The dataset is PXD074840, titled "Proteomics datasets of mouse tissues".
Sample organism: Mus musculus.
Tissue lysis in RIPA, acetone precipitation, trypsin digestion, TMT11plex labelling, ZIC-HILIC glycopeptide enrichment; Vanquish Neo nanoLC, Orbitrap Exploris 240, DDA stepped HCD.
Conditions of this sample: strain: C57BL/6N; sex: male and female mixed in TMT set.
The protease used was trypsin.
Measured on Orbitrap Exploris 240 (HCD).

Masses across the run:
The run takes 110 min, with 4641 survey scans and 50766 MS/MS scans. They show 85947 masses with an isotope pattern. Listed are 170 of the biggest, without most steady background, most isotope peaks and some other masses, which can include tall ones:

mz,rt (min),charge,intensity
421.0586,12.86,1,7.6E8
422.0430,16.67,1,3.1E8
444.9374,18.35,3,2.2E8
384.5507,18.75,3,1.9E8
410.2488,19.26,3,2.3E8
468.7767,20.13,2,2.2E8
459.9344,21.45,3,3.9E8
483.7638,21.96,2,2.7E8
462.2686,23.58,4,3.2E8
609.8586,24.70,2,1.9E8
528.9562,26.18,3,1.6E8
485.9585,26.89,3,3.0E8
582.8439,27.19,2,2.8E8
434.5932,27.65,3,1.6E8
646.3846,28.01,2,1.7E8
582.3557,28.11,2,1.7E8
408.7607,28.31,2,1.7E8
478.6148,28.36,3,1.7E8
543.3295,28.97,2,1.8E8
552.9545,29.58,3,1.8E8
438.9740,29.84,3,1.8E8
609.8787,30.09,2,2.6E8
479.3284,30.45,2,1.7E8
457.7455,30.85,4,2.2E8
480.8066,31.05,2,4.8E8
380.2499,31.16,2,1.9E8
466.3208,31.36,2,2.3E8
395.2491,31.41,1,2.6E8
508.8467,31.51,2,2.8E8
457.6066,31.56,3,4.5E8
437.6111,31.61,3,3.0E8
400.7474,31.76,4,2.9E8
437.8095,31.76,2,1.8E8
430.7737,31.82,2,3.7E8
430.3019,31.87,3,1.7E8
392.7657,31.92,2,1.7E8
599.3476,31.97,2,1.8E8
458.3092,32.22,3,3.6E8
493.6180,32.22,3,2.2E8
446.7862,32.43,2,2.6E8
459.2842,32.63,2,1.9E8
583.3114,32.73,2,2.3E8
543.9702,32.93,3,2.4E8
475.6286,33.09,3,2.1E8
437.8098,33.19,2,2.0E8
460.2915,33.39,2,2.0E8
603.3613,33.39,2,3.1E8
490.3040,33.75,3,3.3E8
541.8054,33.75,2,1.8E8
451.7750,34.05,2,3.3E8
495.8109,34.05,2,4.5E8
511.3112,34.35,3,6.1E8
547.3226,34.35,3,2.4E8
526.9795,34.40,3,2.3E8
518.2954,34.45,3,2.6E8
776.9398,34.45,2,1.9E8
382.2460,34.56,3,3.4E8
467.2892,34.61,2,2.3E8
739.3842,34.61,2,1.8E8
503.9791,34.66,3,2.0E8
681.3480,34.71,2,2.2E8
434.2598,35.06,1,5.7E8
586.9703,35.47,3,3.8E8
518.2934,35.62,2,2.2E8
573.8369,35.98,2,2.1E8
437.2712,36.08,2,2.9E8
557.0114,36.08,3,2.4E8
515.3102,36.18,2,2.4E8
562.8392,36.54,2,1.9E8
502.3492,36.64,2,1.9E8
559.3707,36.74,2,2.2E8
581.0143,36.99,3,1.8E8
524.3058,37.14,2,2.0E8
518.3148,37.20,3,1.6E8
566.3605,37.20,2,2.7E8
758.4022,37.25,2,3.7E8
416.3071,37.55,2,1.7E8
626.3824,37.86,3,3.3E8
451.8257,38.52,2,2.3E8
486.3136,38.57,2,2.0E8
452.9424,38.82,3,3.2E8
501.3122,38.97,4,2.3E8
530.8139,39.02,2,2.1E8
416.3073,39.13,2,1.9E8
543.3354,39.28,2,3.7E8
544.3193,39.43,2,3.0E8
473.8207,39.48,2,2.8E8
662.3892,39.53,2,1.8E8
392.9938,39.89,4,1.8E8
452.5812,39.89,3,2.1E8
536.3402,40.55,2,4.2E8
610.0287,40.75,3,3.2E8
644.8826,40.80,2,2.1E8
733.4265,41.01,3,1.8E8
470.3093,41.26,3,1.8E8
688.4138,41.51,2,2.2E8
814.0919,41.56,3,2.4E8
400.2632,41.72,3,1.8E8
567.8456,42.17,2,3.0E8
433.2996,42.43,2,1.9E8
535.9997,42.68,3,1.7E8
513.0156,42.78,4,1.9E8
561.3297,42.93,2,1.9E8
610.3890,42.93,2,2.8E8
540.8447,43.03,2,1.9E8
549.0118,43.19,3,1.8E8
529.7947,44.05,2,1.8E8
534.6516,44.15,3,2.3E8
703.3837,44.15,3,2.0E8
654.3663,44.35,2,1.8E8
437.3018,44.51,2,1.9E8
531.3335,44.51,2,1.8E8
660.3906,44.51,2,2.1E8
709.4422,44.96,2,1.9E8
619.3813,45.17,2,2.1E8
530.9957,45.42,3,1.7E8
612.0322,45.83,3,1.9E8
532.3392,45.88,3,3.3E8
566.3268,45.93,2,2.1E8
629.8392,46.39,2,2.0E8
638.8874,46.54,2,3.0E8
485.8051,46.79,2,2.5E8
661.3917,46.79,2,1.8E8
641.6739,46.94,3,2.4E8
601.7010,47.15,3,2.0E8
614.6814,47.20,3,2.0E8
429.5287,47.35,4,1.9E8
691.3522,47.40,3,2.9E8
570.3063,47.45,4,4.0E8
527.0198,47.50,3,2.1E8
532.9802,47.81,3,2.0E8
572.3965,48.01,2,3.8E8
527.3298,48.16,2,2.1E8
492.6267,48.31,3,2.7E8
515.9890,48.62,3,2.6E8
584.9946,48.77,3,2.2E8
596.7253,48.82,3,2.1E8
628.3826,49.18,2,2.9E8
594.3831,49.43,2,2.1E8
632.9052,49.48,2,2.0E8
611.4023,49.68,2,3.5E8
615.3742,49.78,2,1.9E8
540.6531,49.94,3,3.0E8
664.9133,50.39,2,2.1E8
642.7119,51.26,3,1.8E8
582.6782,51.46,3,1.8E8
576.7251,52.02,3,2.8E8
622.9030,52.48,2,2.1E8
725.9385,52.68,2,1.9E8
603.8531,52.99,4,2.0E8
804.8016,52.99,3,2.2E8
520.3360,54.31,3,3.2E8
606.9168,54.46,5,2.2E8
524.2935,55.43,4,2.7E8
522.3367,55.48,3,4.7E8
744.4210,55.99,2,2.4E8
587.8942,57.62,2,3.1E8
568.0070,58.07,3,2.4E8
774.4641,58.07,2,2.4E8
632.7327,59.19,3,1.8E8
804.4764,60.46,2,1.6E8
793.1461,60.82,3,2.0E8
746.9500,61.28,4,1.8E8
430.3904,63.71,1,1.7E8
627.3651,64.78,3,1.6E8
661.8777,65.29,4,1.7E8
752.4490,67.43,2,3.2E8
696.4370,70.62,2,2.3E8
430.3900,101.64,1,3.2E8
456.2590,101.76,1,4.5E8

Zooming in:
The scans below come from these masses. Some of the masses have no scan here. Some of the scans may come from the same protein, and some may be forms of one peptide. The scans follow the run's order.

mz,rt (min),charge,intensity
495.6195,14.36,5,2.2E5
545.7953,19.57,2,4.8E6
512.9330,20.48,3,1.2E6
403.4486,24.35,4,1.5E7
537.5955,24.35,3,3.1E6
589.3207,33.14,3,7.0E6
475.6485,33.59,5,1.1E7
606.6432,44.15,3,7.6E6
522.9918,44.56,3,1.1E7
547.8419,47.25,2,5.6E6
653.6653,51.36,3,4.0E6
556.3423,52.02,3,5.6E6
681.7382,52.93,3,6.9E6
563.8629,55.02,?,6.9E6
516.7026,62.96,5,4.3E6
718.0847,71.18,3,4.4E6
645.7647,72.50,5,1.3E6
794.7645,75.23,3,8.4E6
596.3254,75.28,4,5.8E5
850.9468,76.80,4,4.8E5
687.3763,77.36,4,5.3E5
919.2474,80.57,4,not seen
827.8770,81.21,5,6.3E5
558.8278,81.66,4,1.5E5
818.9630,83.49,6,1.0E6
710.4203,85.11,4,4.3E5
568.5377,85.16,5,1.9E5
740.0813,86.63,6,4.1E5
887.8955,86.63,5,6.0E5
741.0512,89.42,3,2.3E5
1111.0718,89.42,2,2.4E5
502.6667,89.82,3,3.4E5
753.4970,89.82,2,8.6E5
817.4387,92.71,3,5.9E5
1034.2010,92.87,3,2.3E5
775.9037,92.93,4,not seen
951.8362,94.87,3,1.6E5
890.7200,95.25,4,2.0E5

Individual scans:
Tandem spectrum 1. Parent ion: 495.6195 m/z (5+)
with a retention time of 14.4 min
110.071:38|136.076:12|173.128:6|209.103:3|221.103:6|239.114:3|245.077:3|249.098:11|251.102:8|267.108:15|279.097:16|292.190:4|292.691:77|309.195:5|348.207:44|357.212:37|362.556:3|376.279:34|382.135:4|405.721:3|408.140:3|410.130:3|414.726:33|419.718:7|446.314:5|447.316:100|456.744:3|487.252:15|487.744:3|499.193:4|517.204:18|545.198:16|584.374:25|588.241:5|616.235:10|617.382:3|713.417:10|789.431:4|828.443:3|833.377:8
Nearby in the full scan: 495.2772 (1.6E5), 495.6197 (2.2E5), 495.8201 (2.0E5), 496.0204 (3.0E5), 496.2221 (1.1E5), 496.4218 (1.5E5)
Assigned peaks: Imm-H 110.071
Candidate: [TMT6plex]-GDTPHDGGHGGGGHGDC[Carbamidomethyl]EELQR [0.55]; something unlisted [0.45]

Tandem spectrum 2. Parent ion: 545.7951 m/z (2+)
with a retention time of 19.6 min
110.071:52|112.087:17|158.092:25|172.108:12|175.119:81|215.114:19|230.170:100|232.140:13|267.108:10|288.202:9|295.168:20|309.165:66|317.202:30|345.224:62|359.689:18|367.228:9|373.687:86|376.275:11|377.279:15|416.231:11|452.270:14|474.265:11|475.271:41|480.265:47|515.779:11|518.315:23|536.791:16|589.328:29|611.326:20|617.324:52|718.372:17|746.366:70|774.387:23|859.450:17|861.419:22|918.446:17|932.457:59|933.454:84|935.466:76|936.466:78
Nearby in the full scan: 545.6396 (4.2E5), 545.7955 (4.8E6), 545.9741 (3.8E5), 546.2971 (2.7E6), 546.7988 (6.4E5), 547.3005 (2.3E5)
Assigned peaks: Imm-H 110.071, Imm-R-NH3 112.087, y1-NH3+ 158.092, y1+ 175.119, y2-NH3+ 215.114, whole tag 230.170, y2+ 232.140, HE internal 267.108, b1+ 317.202, y3+ 345.224, b4++ 373.687, a2+ 452.270, y4+ 474.265, b2+ 480.265, precursor-H2O++ 536.791, a3+ 589.328, y5+ 611.326, b3+ 617.324, a4+ 718.372, b4+ 746.366, y6+ 774.387, b5+ 859.450
Candidate: [TMT6plex]-SYHEIGR [0.99]

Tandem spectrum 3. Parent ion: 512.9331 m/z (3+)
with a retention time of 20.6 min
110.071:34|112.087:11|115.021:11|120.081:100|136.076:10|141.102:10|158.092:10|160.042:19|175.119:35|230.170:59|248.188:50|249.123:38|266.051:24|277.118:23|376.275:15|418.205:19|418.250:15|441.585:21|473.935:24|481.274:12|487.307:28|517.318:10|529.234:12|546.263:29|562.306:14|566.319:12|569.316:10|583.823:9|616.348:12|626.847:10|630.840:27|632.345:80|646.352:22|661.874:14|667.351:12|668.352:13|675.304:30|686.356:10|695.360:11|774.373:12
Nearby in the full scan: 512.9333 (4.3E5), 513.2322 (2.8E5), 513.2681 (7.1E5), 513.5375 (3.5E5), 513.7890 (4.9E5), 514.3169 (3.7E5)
Assigned peaks: Imm-R-NH3 112.087, Imm-F 120.081, y1-NH3+ 158.092, y1+ 175.119, whole tag 230.170, a2+ 249.123, b2+ 277.118, y4+ 418.205, EK[TMT6plex] internal 487.307, y5-NH3+ 529.234, y5+ 546.263, y8++ 566.319, EEK[TMT6plex] internal 616.348, y9++ 630.840, y6+ 675.304, y10-H2O++ 686.356, y10++ 695.360, y7+ 774.373
Candidate: FEEK[TMT6plex]VEQGGER [0.99]

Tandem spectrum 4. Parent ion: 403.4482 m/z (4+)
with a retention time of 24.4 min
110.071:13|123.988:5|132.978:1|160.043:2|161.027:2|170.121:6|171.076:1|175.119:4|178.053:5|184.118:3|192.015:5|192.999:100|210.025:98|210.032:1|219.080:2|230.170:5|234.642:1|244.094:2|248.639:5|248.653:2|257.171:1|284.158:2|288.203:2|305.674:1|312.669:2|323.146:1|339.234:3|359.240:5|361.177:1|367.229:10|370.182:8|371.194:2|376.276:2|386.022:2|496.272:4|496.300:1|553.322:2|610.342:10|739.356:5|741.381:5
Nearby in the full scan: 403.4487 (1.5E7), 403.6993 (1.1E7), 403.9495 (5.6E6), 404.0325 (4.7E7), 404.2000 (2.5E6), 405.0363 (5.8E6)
Assigned peaks: Imm-H 110.071, y1+ 175.119, b1++ 184.118, whole tag 230.170, AGD internal 244.094, b2++ 248.639, y4++ 248.653, b3++ 284.158, y2+ 288.203, y6++ 305.674, b4++ 312.669, GGHA internal 323.146, a1+ 339.234, y3+ 359.240, b5-H2O++ 361.177, b1+ 367.229, b5++ 370.182, y7++ 371.194, b2+ 496.272, y4+ 496.300, y5+ 553.322, y6+ 610.342, b5+ 739.356, y7+ 741.381
Candidate: [TMT6plex]-HEAGDMMGGHAIR [0.99]

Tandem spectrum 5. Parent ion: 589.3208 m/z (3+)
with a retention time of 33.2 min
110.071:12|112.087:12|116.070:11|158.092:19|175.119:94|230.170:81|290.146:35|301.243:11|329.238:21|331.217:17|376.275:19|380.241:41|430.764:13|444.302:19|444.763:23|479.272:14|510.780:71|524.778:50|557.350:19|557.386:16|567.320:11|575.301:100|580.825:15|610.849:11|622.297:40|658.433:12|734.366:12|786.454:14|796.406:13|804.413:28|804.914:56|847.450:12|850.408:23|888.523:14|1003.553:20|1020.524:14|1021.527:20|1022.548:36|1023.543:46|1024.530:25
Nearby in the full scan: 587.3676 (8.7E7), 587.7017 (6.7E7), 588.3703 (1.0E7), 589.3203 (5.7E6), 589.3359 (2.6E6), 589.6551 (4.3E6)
Assigned peaks: Imm-R-NH3 112.087, y1-NH3+ 158.092, y1+ 175.119, whole tag 230.170, b6++ 610.849, b10++ 796.406
Candidate: [TMT6plex]-FEEK[TMT6plex]VEQGGER [0.60]; something unlisted [0.40]
Likely also present: [TMT6plex]-VIDGATMSR, 2+, precursor 589.82. Ions: b3+ 557.350, y6+ 622.297, b6+ 786.454, y8+ 850.408

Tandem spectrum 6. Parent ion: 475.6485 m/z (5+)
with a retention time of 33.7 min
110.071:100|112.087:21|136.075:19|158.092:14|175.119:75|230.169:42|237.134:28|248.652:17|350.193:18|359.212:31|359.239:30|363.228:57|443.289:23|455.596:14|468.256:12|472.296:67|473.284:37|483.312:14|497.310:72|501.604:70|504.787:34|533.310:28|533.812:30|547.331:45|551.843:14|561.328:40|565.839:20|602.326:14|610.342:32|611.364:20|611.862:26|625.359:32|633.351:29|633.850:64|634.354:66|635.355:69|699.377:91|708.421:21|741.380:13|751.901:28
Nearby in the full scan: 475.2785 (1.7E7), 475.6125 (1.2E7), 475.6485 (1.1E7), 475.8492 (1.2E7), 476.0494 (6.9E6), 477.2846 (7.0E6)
Against scan 4, the neutral mass is about 763.44 Da heavier. Recurring here: that scan's y1+, y3+, y4++, y6+ and y7+. Shifted by that mass, divided by the ion's charge: scan 4's b1++ to 565.839 (b6++ here), b5++ to 751.901 (b10++ here).
Assigned peaks: Imm-H 110.071, Imm-R-NH3 112.087, Imm-Y 136.075, y1-NH3+ 158.092, y1+ 175.119, whole tag 230.169, y4++ 248.652, y3+ 359.239, b5++ 497.310, b10+++ 501.604, b6++ 565.839, y6+ 610.342, y7+ 741.380, b10++ 751.901
Candidate: [TMT6plex]-SGVYK[TMT6plex]HEAGDMMGGHAIR [0.99]

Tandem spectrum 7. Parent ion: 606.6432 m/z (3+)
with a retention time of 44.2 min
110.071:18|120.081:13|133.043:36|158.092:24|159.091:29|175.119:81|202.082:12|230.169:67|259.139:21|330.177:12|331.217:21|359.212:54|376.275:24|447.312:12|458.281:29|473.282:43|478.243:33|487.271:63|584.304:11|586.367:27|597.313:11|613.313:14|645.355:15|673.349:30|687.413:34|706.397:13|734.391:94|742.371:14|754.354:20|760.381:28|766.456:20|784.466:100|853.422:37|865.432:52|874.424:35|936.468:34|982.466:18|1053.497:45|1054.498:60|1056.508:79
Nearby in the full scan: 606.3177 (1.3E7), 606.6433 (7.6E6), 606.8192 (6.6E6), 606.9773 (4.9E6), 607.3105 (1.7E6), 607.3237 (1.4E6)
Assigned peaks: Imm-C(cam) 133.043, y1-NH3+ 158.092, Imm-W 159.091, y1+ 175.119, SN internal 202.082, whole tag 230.169, a1+ 331.217, b1+ 359.212, y4+ 473.282, b2+ 487.271, y5+ 586.367, a3+ 645.355, b3+ 673.349, y6+ 687.413, b4-H2O+ 742.371, b4+ 760.381, y7-H2O+ 766.456, y7+ 784.466, b5+ 874.424
Candidate: [TMT6plex]-EQWSNC[Carbamidomethyl]PTIGQIR [0.99]
Likely also present: [TMT6plex]-EVFEMATR, 2+, precursor 606.32. Ions: b2+ 458.281, y4+ 478.243, b4+ 734.391, y6+ 754.354, y7+ 853.422, b5+ 865.432, b6+ 936.468

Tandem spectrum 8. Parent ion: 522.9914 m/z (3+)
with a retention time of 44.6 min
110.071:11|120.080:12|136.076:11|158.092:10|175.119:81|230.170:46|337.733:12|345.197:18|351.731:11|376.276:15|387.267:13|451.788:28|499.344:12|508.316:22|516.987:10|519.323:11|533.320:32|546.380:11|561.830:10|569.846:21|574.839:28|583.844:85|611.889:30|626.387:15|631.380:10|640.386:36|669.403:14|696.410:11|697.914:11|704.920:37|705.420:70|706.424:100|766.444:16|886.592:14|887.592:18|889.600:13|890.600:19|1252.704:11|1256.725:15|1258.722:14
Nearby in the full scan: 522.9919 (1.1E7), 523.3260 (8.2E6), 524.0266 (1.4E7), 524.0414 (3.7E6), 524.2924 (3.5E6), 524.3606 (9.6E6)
Assigned peaks: Imm-Y 136.076, y1-NH3+ 158.092, y1+ 175.119, whole tag 230.170, b1+ 345.197, b2++ 351.731, b4++ 451.788, precursor-H2O+++ 516.987, b5++ 533.320, b6-H2O++ 574.839, b6++ 583.844, y8++ 611.889, b7-H2O++ 631.380, b7++ 640.386, y6+ 766.444
Candidate: [TMT6plex]-DK[TMT6plex]VTYTLLR [0.99]

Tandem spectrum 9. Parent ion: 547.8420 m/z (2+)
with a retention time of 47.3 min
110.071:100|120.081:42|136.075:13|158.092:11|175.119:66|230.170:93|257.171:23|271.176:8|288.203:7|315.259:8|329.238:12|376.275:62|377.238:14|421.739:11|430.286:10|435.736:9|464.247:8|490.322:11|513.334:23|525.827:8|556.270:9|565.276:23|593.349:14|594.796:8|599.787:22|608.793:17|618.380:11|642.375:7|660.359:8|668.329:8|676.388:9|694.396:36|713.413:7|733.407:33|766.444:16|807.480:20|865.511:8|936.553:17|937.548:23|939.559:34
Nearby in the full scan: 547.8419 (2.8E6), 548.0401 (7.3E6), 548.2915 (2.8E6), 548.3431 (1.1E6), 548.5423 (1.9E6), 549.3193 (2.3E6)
Assigned peaks: Imm-Y 136.075, y1-NH3+ 158.092, y1+ 175.119, whole tag 230.170, y2-NH3+ 271.176, y2+ 288.203, b1+ 329.238, b2+ 430.286, b3+ 593.349, b4-H2O+ 676.388, b4+ 694.396, y6+ 766.444, b5+ 807.480
Candidate: [TMT6plex]-VTYTLLR [0.99]
Likely also present: [TMT6plex]-FLQDHGSDSFLAEHK[TMT6plex], 4+, precursor 548.04. Ions: y1+ 376.275, b2+ 490.322, y2+ 513.334, b3+ 618.380, y3+ 642.375, y4+ 713.413, b4+ 733.407

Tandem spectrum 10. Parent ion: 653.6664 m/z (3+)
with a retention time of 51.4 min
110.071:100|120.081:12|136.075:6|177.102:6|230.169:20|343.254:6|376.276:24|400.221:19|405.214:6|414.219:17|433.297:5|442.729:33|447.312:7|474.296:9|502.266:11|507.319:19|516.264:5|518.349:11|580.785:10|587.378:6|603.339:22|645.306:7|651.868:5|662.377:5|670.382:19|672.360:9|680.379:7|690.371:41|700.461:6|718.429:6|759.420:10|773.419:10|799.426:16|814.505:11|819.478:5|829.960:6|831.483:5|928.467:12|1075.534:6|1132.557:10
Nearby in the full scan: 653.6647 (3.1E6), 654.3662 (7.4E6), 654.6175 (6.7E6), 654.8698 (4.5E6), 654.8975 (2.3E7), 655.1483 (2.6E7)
Assigned peaks: Imm-H 110.071, Imm-F 120.081, Imm-Y 136.075, whole tag 230.169, b1+ 343.254, y1+ 376.276, b5-H2O++ 405.214, b5++ 414.219, b6++ 442.729, b2+ 474.296, y2+ 507.319, b7++ 516.264, b8++ 580.785, b3+ 603.339, b9++ 645.306, a4+ 662.377, y3+ 670.382, b4-H2O+ 672.360, b4+ 690.371, y4+ 799.426, y5+ 928.467, y6+ 1075.534, y7+ 1132.557
Candidate: [TMT6plex]-LMESHGFEEYMK[TMT6plex] [0.99]

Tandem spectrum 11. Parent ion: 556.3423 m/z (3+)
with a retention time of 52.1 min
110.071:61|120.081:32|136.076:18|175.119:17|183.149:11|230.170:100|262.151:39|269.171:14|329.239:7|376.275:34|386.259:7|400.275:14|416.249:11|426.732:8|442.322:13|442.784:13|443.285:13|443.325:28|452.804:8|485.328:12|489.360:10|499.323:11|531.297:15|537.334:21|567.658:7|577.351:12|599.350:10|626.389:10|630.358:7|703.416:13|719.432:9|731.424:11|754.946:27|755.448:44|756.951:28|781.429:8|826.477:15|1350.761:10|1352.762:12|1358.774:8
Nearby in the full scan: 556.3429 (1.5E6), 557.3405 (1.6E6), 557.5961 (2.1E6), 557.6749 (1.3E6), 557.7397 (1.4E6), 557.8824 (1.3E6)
Assigned peaks: Imm-F 120.081, whole tag 230.170, y1+ 376.275, b1+ 416.249, y6++ 626.389, y4+ 781.429
Candidate: [TMT6plex]-WIK[TMT6plex]FEEK[TMT6plex] [0.90]

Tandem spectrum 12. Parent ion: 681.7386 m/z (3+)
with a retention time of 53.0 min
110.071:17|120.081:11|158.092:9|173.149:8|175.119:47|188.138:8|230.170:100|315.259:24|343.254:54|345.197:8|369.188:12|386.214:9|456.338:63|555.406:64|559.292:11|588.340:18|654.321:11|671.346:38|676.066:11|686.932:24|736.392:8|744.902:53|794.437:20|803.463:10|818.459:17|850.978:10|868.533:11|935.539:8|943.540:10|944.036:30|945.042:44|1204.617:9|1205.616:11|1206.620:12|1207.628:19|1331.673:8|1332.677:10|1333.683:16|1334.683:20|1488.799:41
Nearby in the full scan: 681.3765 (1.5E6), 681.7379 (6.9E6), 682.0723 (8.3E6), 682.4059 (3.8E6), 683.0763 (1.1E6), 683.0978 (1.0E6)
Assigned peaks: Imm-F 120.081, y1-NH3+ 158.092, y1+ 175.119, whole tag 230.170, a1+ 315.259, b1+ 343.254, y3-NH3+ 369.188, y3+ 386.214, b2+ 456.338, b3+ 555.406, y8++ 588.340, y6-NH3+ 654.321, y6+ 671.346, precursor-NH3+++ 676.066, b8++ 686.932, y11-NH3++ 736.392, y11++ 744.902, y12++ 794.437, PSEFK[TMT6plex] internal 818.459, y13++ 850.978, b6+ 868.533, y11+ 1488.799
Candidate: [TMT6plex]-LIVPSEFK[TMT6plex]PTSPNR [0.99]

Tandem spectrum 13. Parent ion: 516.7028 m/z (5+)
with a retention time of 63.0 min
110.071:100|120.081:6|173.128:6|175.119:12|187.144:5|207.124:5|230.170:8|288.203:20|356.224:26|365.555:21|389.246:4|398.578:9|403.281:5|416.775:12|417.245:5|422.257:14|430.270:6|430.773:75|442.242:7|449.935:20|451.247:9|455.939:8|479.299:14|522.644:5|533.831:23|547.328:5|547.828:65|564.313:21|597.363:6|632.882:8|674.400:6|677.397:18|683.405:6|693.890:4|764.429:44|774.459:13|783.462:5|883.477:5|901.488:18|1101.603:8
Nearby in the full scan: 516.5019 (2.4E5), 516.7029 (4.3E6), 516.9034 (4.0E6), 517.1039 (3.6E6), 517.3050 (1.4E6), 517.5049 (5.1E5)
Assigned peaks: Imm-H 110.071, Imm-F 120.081, y1+ 175.119, whole tag 230.170, y2+ 288.203, b5+++ 365.555, b6+++ 398.578, y3+ 417.245, b7+++ 422.257, b3++ 430.773, y7-H2O++ 442.242, y7++ 451.247, b8+++ 455.939, b4++ 479.299, b10+++ 522.644, b5++ 547.828, y4+ 564.313, b6++ 597.363, b7++ 632.882, b8-H2O++ 674.400, y5+ 677.397, b8++ 683.405, y12++ 693.890, y6+ 764.429, b10-H2O++ 774.459, b10++ 783.462, y7-H2O+ 883.477, y7+ 901.488, y9+ 1101.603
Candidate: [TMT6plex]-WSK[TMT6plex]PHVATLSLHSLFELR [0.99]

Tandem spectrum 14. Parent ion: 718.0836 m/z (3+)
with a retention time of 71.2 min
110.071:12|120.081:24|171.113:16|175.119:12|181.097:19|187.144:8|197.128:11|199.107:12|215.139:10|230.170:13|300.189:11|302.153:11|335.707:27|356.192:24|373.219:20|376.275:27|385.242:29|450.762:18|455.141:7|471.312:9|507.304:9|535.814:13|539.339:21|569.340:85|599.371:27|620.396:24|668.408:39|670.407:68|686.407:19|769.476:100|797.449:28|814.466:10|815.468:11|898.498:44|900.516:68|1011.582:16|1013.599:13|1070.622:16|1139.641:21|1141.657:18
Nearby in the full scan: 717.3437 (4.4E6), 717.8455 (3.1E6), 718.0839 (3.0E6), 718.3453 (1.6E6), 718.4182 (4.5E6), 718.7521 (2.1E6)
Assigned peaks: AV internal 171.113, y1+ 175.119, PT-H2O internal 181.097, LT-CO internal 187.144, VP internal 197.128, PT internal 199.107, LT internal 215.139, whole tag 230.170, AVM internal 302.153, y3-NH3+ 356.192, y3+ 373.219, b2+ 471.312, y5+ 569.340, b3+ 599.371, y6+ 668.408, b4+ 670.407, b5+ 769.476, y7+ 797.449, y8+ 898.498, b6+ 900.516, y9+ 1011.582, b7+ 1013.599, b8+ 1070.622, y11+ 1139.641, b9+ 1141.657
Candidate: [TMT6plex]-LQQAVMLGALTEVPVPTR [0.99]

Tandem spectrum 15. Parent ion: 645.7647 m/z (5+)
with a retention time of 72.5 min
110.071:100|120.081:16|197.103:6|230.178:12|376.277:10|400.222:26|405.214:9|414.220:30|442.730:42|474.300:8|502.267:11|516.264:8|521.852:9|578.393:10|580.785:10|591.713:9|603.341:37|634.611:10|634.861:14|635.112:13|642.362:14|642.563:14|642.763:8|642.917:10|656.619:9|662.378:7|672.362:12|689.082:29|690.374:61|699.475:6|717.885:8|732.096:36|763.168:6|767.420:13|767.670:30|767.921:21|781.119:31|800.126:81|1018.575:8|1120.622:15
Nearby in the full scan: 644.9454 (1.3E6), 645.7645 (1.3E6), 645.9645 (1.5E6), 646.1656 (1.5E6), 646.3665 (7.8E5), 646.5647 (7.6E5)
Against scan 10, the neutral mass is about 1265.81 Da heavier. Recurring here: scan 10's b2+, b3+, b4+, b5++, b6++, b7++, b8++ and y1+.
Assigned peaks: Imm-H 110.071, Imm-F 120.081, y1+ 376.277, b5-H2O++ 405.214, b5++ 414.220, b6++ 442.730, b2+ 474.300, b7++ 516.264, y8++ 521.852, y9++ 578.393, b8++ 580.785, y12+++ 591.713, b3+ 603.341, precursor-NH3^5 642.362, precursor-NH3^5 iso1 642.563, precursor-NH3^5 iso2 642.763, y10++ 642.917, a4+ 662.378, b4-H2O+ 672.362, y14+++ 689.082, b4+ 690.374, y4-NH3+ 699.475, y15+++ 732.096, y16+++ 781.119, y17+++ 800.126
Candidate: [TMT6plex]-LMESHGFEEYMK[TMT6plex]ELGVGLALRK[TMT6plex] [0.90]

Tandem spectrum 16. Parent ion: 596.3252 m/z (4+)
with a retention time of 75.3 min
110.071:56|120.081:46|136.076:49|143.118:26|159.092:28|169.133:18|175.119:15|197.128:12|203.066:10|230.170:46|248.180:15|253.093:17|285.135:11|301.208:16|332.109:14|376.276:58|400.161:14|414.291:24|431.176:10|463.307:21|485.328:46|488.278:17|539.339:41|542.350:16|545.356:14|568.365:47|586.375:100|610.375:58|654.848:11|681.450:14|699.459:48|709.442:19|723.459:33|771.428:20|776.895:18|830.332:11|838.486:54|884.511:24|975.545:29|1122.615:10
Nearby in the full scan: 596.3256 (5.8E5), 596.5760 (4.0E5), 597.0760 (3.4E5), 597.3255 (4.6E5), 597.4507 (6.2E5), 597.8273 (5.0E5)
Assigned peaks: Imm-H 110.071, Imm-F 120.081, Imm-Y 136.076, SD internal 203.066, whole tag 230.170, HD internal 253.093, FH internal 285.135, b1+ 301.208, SDE internal 332.109, y1+ 376.276, FHD internal 400.161, b2+ 414.291, SDEV internal 431.176, b3+ 485.328, y6++ 488.278, y2+ 539.339, b4-H2O+ 568.365, b4+ 586.375, y3+ 610.375, b5-H2O+ 681.450, b5+ 699.459, y4+ 723.459, y11++ 776.895, y5+ 838.486, y6+ 975.545, y7+ 1122.615
Candidate: [TMT6plex]-AIATLMSDEVFHDIAYK[TMT6plex] [0.99]

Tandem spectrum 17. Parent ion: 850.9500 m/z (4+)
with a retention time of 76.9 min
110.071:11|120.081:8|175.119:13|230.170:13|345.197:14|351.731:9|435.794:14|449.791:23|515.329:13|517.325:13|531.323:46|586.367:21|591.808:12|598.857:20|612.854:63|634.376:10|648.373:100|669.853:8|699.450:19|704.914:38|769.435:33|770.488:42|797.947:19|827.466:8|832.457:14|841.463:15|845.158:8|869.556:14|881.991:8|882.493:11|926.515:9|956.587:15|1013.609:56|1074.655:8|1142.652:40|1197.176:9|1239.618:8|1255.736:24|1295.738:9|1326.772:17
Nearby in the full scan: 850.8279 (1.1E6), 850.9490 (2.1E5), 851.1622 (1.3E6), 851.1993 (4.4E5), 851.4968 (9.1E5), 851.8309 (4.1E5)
Assigned peaks: Imm-H 110.071, Imm-F 120.081, whole tag 230.170, y5+ 1074.655
Candidate: [TMT6plex]-GMDYLFSQHDLSFLDDVIPEK[TMT6plex]DK[TMT6plex] picked at isotope +1 [0.60]; something unlisted [0.40]

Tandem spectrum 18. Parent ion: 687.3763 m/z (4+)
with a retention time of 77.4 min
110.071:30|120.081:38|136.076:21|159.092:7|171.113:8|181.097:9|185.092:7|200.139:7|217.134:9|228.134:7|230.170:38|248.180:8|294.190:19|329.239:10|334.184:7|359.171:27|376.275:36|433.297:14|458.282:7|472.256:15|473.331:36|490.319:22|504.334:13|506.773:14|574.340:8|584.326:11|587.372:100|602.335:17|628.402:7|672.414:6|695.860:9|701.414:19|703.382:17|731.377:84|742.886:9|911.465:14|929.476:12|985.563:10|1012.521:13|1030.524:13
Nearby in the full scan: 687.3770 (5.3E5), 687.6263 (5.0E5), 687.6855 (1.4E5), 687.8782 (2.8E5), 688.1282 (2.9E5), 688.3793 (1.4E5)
Assigned peaks: Imm-F 120.081, IG internal 171.113, NL-CO internal 200.139, NL internal 228.134, whole tag 230.170, y3++ 294.190, b1+ 329.239, PFN internal 359.171, y1+ 376.275, b2+ 458.282, PFNL internal 472.256, y2+ 490.319, a4+ 574.340, b4-H2O+ 584.326, y3+ 587.372, b4+ 602.335, y4+ 701.414, a5+ 703.382, b5+ 731.377, b7-H2O+ 911.465, b7+ 929.476, y7+ 985.563, b8-H2O+ 1012.521, b8+ 1030.524
Candidate: [TMT6plex]-VEGSEPTTPFNLFIGNLNPNK[TMT6plex] [0.99]

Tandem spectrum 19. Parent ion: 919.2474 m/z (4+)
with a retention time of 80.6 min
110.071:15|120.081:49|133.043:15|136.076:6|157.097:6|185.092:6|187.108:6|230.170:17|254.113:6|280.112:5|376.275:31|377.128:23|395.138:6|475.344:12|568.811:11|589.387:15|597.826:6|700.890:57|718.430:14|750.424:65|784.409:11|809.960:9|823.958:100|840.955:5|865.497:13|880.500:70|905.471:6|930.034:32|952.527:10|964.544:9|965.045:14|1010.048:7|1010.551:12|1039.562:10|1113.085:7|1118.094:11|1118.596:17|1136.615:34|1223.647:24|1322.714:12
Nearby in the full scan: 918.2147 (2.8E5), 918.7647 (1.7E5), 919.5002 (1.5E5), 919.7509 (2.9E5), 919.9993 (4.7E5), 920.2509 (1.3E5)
Assigned peaks: Imm-F 120.081, Imm-C(cam) 133.043, Imm-Y 136.076, SP-CO internal 157.097, SP internal 185.092, SV internal 187.108, whole tag 230.170, y1+ 376.275, C[Carbamidomethyl]FS-H2O internal 377.128, C[Carbamidomethyl]FS internal 395.138, y2+ 475.344, y8++ 568.811, y3+ 589.387, b10++ 700.890, y4+ 718.430, b11++ 750.424, b12++ 823.958, y5+ 865.497, b13++ 880.500, b14++ 930.034, y6+ 952.527, b15++ 1010.048, b15++ iso1 1010.551, y7+ 1039.562, b17-H2O++ 1118.094, y8-H2O+ 1118.596, y8+ 1136.615, y9+ 1223.647, y10+ 1322.714
Candidate: [TMT6plex]-LRPLSYPQTDVFLVC[Carbamidomethyl]FSVVSPSSFENVK[TMT6plex] [0.99]

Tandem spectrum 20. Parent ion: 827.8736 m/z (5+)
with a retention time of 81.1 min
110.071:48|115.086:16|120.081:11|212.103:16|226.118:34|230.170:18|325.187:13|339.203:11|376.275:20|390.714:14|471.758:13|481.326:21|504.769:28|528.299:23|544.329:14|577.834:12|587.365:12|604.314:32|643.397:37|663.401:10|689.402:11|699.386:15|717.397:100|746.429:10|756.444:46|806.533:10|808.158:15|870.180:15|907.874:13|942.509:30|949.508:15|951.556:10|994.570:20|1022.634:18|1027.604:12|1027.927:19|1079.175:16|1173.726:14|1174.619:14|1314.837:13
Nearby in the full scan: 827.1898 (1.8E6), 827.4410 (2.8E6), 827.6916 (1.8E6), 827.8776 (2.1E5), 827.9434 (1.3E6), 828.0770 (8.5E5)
Assigned peaks: Imm-H 110.071, PQ internal 226.118, whole tag 230.170, LPQ internal 339.203, y1+ 376.275, y4++ 481.326, y6++ 587.365, b4+ 604.314, a5+ 689.402, b5-H2O+ 699.386, b5+ 717.397, y15+++ 808.158, y17+++ 870.180, y18+++ 907.874, b7+ 942.509, y19+++ 951.556, y20+++ 994.570, y12++ 1022.634, y13++ 1079.175, y6+ 1173.726
Candidate: [TMT6plex]-EASSLPQLVEMIADHQIETGLLK[TMT6plex]PDLK[TMT6plex]DK[TMT6plex] [0.99]

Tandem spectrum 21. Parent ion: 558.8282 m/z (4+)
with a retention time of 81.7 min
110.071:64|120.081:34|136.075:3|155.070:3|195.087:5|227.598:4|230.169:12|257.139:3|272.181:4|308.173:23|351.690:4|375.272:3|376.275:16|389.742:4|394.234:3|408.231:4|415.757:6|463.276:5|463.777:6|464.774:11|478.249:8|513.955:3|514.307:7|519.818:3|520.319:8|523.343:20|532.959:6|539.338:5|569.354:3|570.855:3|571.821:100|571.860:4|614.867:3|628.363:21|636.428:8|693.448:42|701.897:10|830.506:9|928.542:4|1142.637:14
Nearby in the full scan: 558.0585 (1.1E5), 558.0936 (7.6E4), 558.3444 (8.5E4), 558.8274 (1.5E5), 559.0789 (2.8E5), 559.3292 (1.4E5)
Assigned peaks: Imm-H 110.071, Imm-F 120.081, HG internal 195.087, whole tag 230.169, b3++ 308.173, b4++ 351.690, y1+ 376.275, b5++ 408.231, y5++ 415.757, b6++ 464.774, b11+++ 513.955, b7++ 514.307, y2+ 523.343, b12+++ 532.959, b8++ 571.821, b9++ 628.363, y3+ 636.428, y4+ 693.448, b10++ 701.897, y5+ 830.506, b6+ 928.542, b8+ 1142.637
Candidate: [TMT6plex]-RNDSIIVDIFHGLFK[TMT6plex] [0.99]

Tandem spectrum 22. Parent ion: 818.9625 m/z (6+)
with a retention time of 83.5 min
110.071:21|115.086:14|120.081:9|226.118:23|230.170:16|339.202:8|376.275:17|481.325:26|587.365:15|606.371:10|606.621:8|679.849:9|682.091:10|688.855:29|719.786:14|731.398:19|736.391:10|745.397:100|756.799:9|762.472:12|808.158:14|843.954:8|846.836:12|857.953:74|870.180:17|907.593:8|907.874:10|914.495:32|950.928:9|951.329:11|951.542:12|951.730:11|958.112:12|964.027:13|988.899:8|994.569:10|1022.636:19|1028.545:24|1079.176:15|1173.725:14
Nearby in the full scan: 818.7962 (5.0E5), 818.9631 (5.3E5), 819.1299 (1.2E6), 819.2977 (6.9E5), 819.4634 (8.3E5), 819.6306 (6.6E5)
Assigned peaks: Imm-H 110.071, PQ internal 226.118, whole tag 230.170, LPQ internal 339.202, y1+ 376.275, y4++ 481.325, y6++ 587.365, b11-H2O++ 679.849, y12+++ 682.091, b11++ 688.855, y13+++ 719.786, b12-H2O++ 736.391, b12++ 745.397, y14+++ 762.472, y15+++ 808.158, b14++ 857.953, y17+++ 870.180, y10++ 907.593, y18+++ 907.874, b15++ 914.495, y11++ 958.112, b16++ 964.027, y20+++ 994.569, y12++ 1022.636, b17++ 1028.545, y13++ 1079.176, y6+ 1173.725
Candidate: [TMT6plex]-GSIMLDREASSLPQLVEMIADHQIETGLLK[TMT6plex]PDLK[TMT6plex]DK[TMT6plex] picked at isotope +1 [0.90]

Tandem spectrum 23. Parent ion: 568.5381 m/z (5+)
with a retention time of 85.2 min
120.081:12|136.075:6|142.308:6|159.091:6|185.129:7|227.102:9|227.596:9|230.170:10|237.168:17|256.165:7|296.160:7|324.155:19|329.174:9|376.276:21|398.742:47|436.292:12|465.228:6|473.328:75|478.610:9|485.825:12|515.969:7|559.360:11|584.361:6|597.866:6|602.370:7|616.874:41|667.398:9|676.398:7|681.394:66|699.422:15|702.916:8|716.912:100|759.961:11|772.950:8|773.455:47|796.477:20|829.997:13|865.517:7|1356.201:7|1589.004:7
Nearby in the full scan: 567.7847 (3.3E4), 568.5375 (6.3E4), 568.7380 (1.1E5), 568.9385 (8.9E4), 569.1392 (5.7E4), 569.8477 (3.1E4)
Assigned peaks: Imm-F 120.081, AI internal 185.129, EP internal 227.102, whole tag 230.170, y2++ 237.168, LAA internal 256.165, EPP internal 324.155, y1+ 376.276, y5++ 398.742, b4++ 436.292, y2+ 473.328, b5++ 485.825, b6++ 559.360, y3-H2O+ 584.361, y3+ 602.370, b7++ 616.874, b8++ 681.394, y4+ 699.422, b9++ 716.912, b10++ 773.455, y5+ 796.477, b11++ 829.997, b12++ 865.517
Candidate: [TMT6plex]-GLK[TMT6plex]NVFDEAILAALEPPEPK[TMT6plex] [0.99]

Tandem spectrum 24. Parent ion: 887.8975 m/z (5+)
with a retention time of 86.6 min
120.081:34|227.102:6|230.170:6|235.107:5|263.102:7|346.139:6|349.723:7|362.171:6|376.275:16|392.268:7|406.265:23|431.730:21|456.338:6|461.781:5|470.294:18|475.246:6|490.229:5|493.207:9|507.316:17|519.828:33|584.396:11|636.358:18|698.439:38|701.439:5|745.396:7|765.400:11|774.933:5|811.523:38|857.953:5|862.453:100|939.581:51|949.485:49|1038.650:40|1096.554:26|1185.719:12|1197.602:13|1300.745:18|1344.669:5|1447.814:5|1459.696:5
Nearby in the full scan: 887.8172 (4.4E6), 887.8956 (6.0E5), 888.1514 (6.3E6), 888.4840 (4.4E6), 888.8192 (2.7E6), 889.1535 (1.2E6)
Assigned peaks: whole tag 230.170, y1+ 376.275, y4+ 701.439, b12++ 745.396, b14++ 857.953
Candidate: [TMT6plex]-GSIMLDREASSLPQLVEMIADHQIETGLLK[TMT6plex]PDLK[TMT6plex] [0.60]; something unlisted [0.40]

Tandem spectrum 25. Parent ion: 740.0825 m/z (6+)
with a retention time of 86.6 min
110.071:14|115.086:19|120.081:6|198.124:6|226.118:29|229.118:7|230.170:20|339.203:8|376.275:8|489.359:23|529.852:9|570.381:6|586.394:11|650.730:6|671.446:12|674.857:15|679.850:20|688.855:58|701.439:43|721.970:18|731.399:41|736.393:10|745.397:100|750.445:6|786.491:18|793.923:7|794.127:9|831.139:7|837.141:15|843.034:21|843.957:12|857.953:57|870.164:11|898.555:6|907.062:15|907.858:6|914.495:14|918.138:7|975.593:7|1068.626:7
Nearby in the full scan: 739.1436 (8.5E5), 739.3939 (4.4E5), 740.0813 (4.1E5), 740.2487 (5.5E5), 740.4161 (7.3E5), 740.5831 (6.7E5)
Assigned peaks: Imm-H 110.071, PQ-CO internal 198.124, PQ internal 226.118, LD internal 229.118, whole tag 230.170, LPQ internal 339.203, y1+ 376.275, y2+ 489.359, y5++ 529.852, y6++ 586.394, y13+++ 650.730, y8++ 671.446, b11-H2O++ 679.850, b11++ 688.855, y4+ 701.439, y9++ 721.970, b12-H2O++ 736.393, b12++ 745.397, y16+++ 750.445, y10++ 786.491, b13++ 793.923, y17+++ 794.127, y18+++ 837.141, y11++ 843.034, b14++ 857.953, y19+++ 870.164, y12-NH3++ 898.555, y12++ 907.062, y20+++ 907.858, b15++ 914.495, y13++ 975.593, y15++ 1068.626
Candidate: [TMT6plex]-GSIMLDREASSLPQLVEMIADHQIETGLLK[TMT6plex]PDLK[TMT6plex] [0.99]

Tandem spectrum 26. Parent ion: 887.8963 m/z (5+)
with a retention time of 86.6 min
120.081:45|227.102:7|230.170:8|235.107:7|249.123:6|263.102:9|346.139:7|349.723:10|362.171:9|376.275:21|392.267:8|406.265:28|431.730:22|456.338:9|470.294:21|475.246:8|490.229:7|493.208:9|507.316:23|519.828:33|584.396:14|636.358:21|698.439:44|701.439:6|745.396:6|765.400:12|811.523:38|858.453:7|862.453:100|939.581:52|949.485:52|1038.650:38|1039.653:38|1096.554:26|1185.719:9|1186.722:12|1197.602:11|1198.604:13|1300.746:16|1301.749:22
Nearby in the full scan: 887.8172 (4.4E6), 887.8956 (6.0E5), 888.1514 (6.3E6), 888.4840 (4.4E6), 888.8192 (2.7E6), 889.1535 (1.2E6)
The same neutral mass as scan 25, at another charge and at about the same time. Shared peaks include that scan's b12++, y1+ and y4+.
Assigned peaks: whole tag 230.170, y1+ 376.275, y4+ 701.439, b12++ 745.396
Candidate: [TMT6plex]-GSIMLDREASSLPQLVEMIADHQIETGLLK[TMT6plex]PDLK[TMT6plex] [0.55]; something unlisted [0.45]

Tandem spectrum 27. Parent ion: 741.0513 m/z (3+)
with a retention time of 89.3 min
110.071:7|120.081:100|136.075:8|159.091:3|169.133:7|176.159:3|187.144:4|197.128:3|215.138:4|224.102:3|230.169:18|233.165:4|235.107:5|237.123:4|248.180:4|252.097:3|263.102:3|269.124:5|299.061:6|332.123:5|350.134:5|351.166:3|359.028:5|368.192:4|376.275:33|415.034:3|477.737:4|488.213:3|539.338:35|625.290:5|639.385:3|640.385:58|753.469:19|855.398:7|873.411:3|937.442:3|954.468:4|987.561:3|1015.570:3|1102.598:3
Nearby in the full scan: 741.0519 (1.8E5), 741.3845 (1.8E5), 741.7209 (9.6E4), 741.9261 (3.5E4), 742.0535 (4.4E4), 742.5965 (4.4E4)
Assigned peaks: Imm-F 120.081, Imm-Y 136.075, PV-CO internal 169.133, LT-CO internal 187.144, PV internal 197.128, LT internal 215.138, whole tag 230.169, FS internal 235.107, b3-NH3+ 252.097, DF internal 263.102, b3+ 269.124, FSD-H2O internal 332.123, FSD internal 350.134, b4-NH3+ 351.166, b4+ 368.192, y1+ 376.275, y2+ 539.338, b7+ 625.290, y3+ 640.385, y4+ 753.469, b9-H2O+ 855.398, b9+ 873.411, b10-H2O+ 954.468, y6+ 1015.570, y7+ 1102.598
Candidate: NGPVEGAFTVFSDFLTYK[TMT6plex] [0.99]

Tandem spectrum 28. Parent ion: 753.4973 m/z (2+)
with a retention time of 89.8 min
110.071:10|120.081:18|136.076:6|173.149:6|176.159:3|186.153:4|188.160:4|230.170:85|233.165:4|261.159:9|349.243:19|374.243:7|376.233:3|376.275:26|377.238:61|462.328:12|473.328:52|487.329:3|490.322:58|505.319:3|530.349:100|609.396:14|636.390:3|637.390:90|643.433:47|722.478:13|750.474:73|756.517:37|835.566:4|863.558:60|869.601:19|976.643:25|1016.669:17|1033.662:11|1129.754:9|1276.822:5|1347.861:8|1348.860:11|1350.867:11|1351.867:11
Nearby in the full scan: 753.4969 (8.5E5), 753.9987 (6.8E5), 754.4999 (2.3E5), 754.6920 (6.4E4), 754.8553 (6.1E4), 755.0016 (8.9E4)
Assigned peaks: Imm-F 120.081, whole tag 230.170, LF-CO internal 233.165, LF internal 261.159, a1+ 349.243, LFI internal 374.243, y1+ 376.275, b1+ 377.238, a2+ 462.328, y2+ 473.328, LFIL internal 487.329, b2+ 490.322, y3+ 530.349, a3+ 609.396, b3+ 637.390, y4+ 643.433, a4+ 722.478, b4+ 750.474, y5+ 756.517, a5+ 835.566, b5+ 863.558, y6+ 869.601, b6+ 976.643, y7+ 1016.669, b7+ 1033.662, y8+ 1129.754
Candidate: [TMT6plex]-FLFILLGPK[TMT6plex] [0.99]

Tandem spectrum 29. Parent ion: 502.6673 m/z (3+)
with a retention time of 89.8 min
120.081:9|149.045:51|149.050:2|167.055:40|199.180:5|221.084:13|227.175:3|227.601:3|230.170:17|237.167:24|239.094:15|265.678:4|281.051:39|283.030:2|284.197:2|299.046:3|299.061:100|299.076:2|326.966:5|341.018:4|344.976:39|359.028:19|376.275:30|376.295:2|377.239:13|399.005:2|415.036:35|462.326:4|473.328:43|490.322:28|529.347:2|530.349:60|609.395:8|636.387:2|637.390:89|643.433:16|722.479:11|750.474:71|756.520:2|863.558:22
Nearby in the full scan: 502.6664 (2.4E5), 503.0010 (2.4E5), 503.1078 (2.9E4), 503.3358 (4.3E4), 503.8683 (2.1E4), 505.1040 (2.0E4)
The same neutral mass as scan 28, at another charge and at about the same time. The peaks in common include that scan's b3+, b4+, b5+, y1+, y2+, y3+, y4+ and y5+.
Assigned peaks: Imm-F 120.081, IL-CO internal 199.180, IL internal 227.175, whole tag 230.170, y2++ 237.167, y3++ 265.678, LLG internal 284.197, y1+ 376.275, b1+ 377.239, a2+ 462.326, y2+ 473.328, b2+ 490.322, y3+ 530.349, a3+ 609.395, b3+ 637.390, y4+ 643.433, a4+ 722.479, b4+ 750.474, y5+ 756.520, b5+ 863.558
Candidate: [TMT6plex]-FLFILLGPK[TMT6plex] [0.99]

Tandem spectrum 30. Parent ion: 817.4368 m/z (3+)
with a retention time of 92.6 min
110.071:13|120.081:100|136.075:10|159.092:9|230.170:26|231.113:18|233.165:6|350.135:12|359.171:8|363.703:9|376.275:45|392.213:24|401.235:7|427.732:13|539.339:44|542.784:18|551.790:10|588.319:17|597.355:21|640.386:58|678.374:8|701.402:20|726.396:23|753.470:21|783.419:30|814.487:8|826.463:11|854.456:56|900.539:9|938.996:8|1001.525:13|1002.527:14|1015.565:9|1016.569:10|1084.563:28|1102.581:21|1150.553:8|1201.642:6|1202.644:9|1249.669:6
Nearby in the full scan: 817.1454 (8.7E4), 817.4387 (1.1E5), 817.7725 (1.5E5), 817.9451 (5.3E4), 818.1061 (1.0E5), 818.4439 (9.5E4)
Relative to scan 27, this peptide measures about 229.16 Da heavier. The peaks in common include that scan's y1+, y2+, y3+, y4+ and y6+. Moved by the same mass: that scan's b4+ to 597.355, b7+ to 854.456, b9+ to 1102.581.
Assigned peaks: Imm-F 120.081, Imm-Y 136.075, whole tag 230.170, FSD internal 350.135, y1+ 376.275, b2+ 401.235, y2+ 539.339, b4+ 597.355, y3+ 640.386, b5+ 726.396, y4+ 753.470, b6+ 783.419, a7+ 826.463, b7+ 854.456, y5+ 900.539, b8+ 1001.525, b8+ iso1 1002.527, y6+ 1015.565, y6+ iso1 1016.569, b9-H2O+ 1084.563, b9+ 1102.581, b10+ 1201.642, b10+ iso1 1202.644, y8+ 1249.669
Candidate: [TMT6plex]-NGPVEGAFTVFSDFLTYK[TMT6plex] [0.99]
Likely also present: [TMT6plex]-ETQILNC[Carbamidomethyl]TLDDIEWFVAR, 3+, precursor 818.08. Ions: b3+ 588.319, y5+ 678.374, b4+ 701.402, b5+ 814.487, y9+ 1150.553

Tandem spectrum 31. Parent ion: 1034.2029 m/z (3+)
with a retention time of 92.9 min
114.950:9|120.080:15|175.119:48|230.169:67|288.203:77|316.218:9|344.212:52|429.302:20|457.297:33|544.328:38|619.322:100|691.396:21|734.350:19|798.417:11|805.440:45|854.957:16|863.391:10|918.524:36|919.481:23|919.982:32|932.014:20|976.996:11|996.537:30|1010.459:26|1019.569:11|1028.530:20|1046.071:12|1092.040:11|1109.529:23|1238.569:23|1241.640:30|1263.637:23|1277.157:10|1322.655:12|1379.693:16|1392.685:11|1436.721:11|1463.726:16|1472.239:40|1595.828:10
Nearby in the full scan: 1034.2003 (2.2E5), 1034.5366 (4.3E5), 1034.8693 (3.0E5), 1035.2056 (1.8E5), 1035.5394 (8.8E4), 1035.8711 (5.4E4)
Assigned peaks: Imm-F 120.080, y1+ 175.119, whole tag 230.169, y2+ 288.203, a1+ 316.218, b1+ 344.212, a2+ 429.302, b2+ 457.297, b3+ 544.328, y5+ 619.322, b4+ 691.396, y6+ 734.350, y11++ 798.417, b5+ 805.440, y12++ 854.957, y7+ 863.391, b6+ 918.524, y13++ 919.481, y13++ iso1 919.982, b12++ 932.014, y14++ 976.996, b13++ 996.537, y8+ 1010.459, b7+ 1019.569, precursor-NH3+++ 1028.530, b14++ 1046.071, y16++ 1092.040, y9+ 1109.529, y10+ 1238.569, b17++ 1241.640, b9+ 1263.637, b18++ 1277.157, y20++ 1322.655, b10+ 1392.685, y11+ 1595.828
Candidate: [TMT6plex]-NLSFNITEDELK[TMT6plex]EVFEDAMEIR [0.99]

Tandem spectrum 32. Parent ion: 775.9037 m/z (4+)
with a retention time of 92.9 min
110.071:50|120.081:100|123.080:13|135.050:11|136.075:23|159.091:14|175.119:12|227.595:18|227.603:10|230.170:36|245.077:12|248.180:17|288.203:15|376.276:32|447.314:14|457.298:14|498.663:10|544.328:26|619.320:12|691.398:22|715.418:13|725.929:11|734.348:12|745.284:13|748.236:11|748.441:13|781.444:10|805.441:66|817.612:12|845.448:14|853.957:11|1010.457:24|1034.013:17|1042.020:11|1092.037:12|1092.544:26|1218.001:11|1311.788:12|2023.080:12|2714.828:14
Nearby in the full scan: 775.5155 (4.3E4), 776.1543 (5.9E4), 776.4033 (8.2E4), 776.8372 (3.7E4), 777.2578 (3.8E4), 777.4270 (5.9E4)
The same neutral mass as scan 31, in a different charge state and at about the same time. Shared peaks include scan 31's b4+, b5+, y1+, y2+, y5+, y6+, y8+ and y16++.
Assigned peaks: Imm-F 120.081, y1+ 175.119, whole tag 230.170, ED internal 245.077, y2+ 288.203, b2+ 457.298, b3+ 544.328, y5+ 619.320, b4+ 691.398, DELK[TMT6plex] internal 715.418, y6+ 734.348, b5+ 805.441, y8+ 1010.457, y16++ 1092.037, y16++ iso1 1092.544
Candidate: [TMT6plex]-NLSFNITEDELK[TMT6plex]EVFEDAMEIR [0.90]

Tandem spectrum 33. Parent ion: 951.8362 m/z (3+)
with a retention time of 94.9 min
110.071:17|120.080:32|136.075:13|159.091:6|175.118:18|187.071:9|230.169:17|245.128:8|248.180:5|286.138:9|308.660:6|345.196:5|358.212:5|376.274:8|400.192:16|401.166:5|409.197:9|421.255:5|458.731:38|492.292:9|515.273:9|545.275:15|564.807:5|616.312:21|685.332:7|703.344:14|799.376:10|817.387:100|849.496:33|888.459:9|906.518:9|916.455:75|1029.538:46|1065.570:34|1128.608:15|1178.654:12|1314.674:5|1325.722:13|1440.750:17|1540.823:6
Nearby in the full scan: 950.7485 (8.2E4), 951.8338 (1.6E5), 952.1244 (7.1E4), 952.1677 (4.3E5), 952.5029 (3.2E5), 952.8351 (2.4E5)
Assigned peaks: Imm-F 120.080, y1+ 175.118, GE internal 187.071, whole tag 230.169, PF internal 245.128, VGE internal 286.138, b1+ 345.196, PFI internal 358.212, GEVD internal 401.166, y3+ 421.255, y4+ 492.292, b3+ 545.275, b4+ 616.312, b5-H2O+ 685.332, b5+ 703.344, b6-H2O+ 799.376, b6+ 817.387, y7+ 849.496, a7+ 888.459, b7+ 916.455, b8+ 1029.538, y9+ 1065.570, b9+ 1128.608, y10+ 1178.654, b11+ 1314.674, y11+ 1325.722, y12+ 1440.750
Candidate: [TMT6plex]-DAEASNVLVGEVDFLDTPFIAFVR [0.99]

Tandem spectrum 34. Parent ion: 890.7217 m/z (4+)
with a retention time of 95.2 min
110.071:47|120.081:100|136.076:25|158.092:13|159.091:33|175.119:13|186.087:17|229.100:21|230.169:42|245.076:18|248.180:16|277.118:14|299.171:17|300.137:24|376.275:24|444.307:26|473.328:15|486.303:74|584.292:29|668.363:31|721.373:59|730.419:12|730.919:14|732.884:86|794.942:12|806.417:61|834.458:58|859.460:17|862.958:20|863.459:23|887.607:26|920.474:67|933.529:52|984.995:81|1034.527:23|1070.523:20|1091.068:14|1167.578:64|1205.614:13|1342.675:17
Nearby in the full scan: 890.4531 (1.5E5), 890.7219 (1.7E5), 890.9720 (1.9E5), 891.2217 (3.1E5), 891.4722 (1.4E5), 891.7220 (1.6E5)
Assigned peaks: Imm-H 110.071, Imm-F 120.081, y1-NH3+ 158.092, Imm-W 159.091, y1+ 175.119, whole tag 230.169, DE internal 245.076, EF internal 277.118, y4+ 486.303, y10++ 584.292, b10++ 668.363, b11++ 732.884, b12++ 806.417, b13++ 862.958, b13++ iso1 863.459, b14++ 920.474, b15++ 984.995, b16++ 1034.527, y9+ 1070.523, b17++ 1091.068, y10+ 1167.578
Candidate: [TMT6plex]-DRHDLIAGIDEFLDEVIVLPPGEWDPTIR [0.90]

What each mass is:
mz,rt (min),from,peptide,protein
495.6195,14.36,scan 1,[TMT6plex]-GDTPHDGGHGGGGHGDC[Carbamidomethyl]EELQR (uncertain),"Slc4a4, if the peptide is right"
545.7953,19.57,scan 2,[TMT6plex]-SYHEIGR,Slc4a4
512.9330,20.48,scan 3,FEEK[TMT6plex]VEQGGER,Slc4a4
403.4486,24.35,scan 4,[TMT6plex]-HEAGDMMGGHAIR,Ctsb
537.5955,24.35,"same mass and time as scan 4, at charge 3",[TMT6plex]-HEAGDMMGGHAIR,Ctsb
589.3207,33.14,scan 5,[TMT6plex]-FEEK[TMT6plex]VEQGGER (uncertain),"Slc4a4, if the peptide is right"
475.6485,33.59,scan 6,[TMT6plex]-SGVYK[TMT6plex]HEAGDMMGGHAIR,Ctsb
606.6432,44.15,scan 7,[TMT6plex]-EQWSNC[Carbamidomethyl]PTIGQIR,Ctsb
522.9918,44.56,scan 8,[TMT6plex]-DK[TMT6plex]VTYTLLR,Slc4a4
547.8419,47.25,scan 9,[TMT6plex]-VTYTLLR,Slc4a4
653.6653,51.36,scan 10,[TMT6plex]-LMESHGFEEYMK[TMT6plex],Fabp5
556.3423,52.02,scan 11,[TMT6plex]-WIK[TMT6plex]FEEK[TMT6plex],Slc4a4 (or a close relative)
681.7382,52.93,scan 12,[TMT6plex]-LIVPSEFK[TMT6plex]PTSPNR,Slc4a4
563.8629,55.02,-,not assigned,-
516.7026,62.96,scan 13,[TMT6plex]-WSK[TMT6plex]PHVATLSLHSLFELR,Slc4a4
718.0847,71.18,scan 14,[TMT6plex]-LQQAVMLGALTEVPVPTR,Slc4a4
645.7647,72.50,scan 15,[TMT6plex]-LMESHGFEEYMK[TMT6plex]ELGVGLALRK[TMT6plex],Fabp5
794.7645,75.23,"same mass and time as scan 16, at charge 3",[TMT6plex]-AIATLMSDEVFHDIAYK[TMT6plex],Slc4a4
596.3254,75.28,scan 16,[TMT6plex]-AIATLMSDEVFHDIAYK[TMT6plex],Slc4a4
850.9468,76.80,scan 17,[TMT6plex]-GMDYLFSQHDLSFLDDVIPEK[TMT6plex]DK[TMT6plex] picked at isotope +1 (uncertain),"Slc4a4, if the peptide is right"
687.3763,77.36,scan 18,[TMT6plex]-VEGSEPTTPFNLFIGNLNPNK[TMT6plex],Ncl
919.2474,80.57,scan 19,[TMT6plex]-LRPLSYPQTDVFLVC[Carbamidomethyl]FSVVSPSSFENVK[TMT6plex],Cdc42
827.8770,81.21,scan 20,[TMT6plex]-EASSLPQLVEMIADHQIETGLLK[TMT6plex]PDLK[TMT6plex]DK[TMT6plex],Slc4a4
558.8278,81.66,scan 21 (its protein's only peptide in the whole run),[TMT6plex]-RNDSIIVDIFHGLFK[TMT6plex],Usp15 (rests on one peptide)
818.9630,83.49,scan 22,[TMT6plex]-GSIMLDREASSLPQLVEMIADHQIETGLLK[TMT6plex]PDLK[TMT6plex]DK[TMT6plex] picked at isotope +1,Slc4a4
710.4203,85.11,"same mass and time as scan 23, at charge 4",[TMT6plex]-GLK[TMT6plex]NVFDEAILAALEPPEPK[TMT6plex],Cdc42
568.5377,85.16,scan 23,[TMT6plex]-GLK[TMT6plex]NVFDEAILAALEPPEPK[TMT6plex],Cdc42
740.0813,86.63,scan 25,[TMT6plex]-GSIMLDREASSLPQLVEMIADHQIETGLLK[TMT6plex]PDLK[TMT6plex],Slc4a4
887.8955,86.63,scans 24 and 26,[TMT6plex]-GSIMLDREASSLPQLVEMIADHQIETGLLK[TMT6plex]PDLK[TMT6plex] (uncertain),"Slc4a4, if the peptide is right"
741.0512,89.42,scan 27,NGPVEGAFTVFSDFLTYK[TMT6plex],Ctsb
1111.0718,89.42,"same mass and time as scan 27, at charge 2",NGPVEGAFTVFSDFLTYK[TMT6plex],Ctsb
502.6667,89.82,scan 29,[TMT6plex]-FLFILLGPK[TMT6plex],Slc4a4
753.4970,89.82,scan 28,[TMT6plex]-FLFILLGPK[TMT6plex],Slc4a4
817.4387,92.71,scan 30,[TMT6plex]-NGPVEGAFTVFSDFLTYK[TMT6plex],Ctsb
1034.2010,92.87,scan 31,[TMT6plex]-NLSFNITEDELK[TMT6plex]EVFEDAMEIR,Ncl
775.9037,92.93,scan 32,[TMT6plex]-NLSFNITEDELK[TMT6plex]EVFEDAMEIR,Ncl
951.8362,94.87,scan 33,[TMT6plex]-DAEASNVLVGEVDFLDTPFIAFVR,Slc4a4
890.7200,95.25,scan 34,[TMT6plex]-DRHDLIAGIDEFLDEVIVLPPGEWDPTIR,Slc4a4

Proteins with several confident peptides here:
- Scans 2, 3, 8, 9, 11, 12, 13, 14, 16, 20, 22, 25, 28, 29, 33 and 34: 15 peptides of Electrogenic sodium bicarbonate cotransporter 1 (Slc4a4, O88343). These scans cover residues 131-162, 168-210, 281-331, 336-359, 362-390 and 753-766 of its 1079 residues. 1 of the peptides could also come from a close relative. Scans 1, 5, 17, 24 and 26 may belong here too.
- Scans 4, 6, 7, 27 and 30: 4 peptides of Cathepsin B (Ctsb, P10605). These scans cover residues 88-100 and 246-281 of its 339 residues.
- Scans 10 and 15: 2 peptides of Fatty acid-binding protein 5 (Fabp5, Q05816). These scans cover residues 13-34 of its 135 residues.
- Scans 18, 31 and 32: 2 peptides of Nucleolin (Ncl, P09405). These scans cover residues 300-320 and 401-422 of its 707 residues.
- Scans 19 and 23: 2 peptides of Cell division control protein 42 homolog (Cdc42, P60766). These scans cover residues 67-94 and 164-183 of its 191 residues.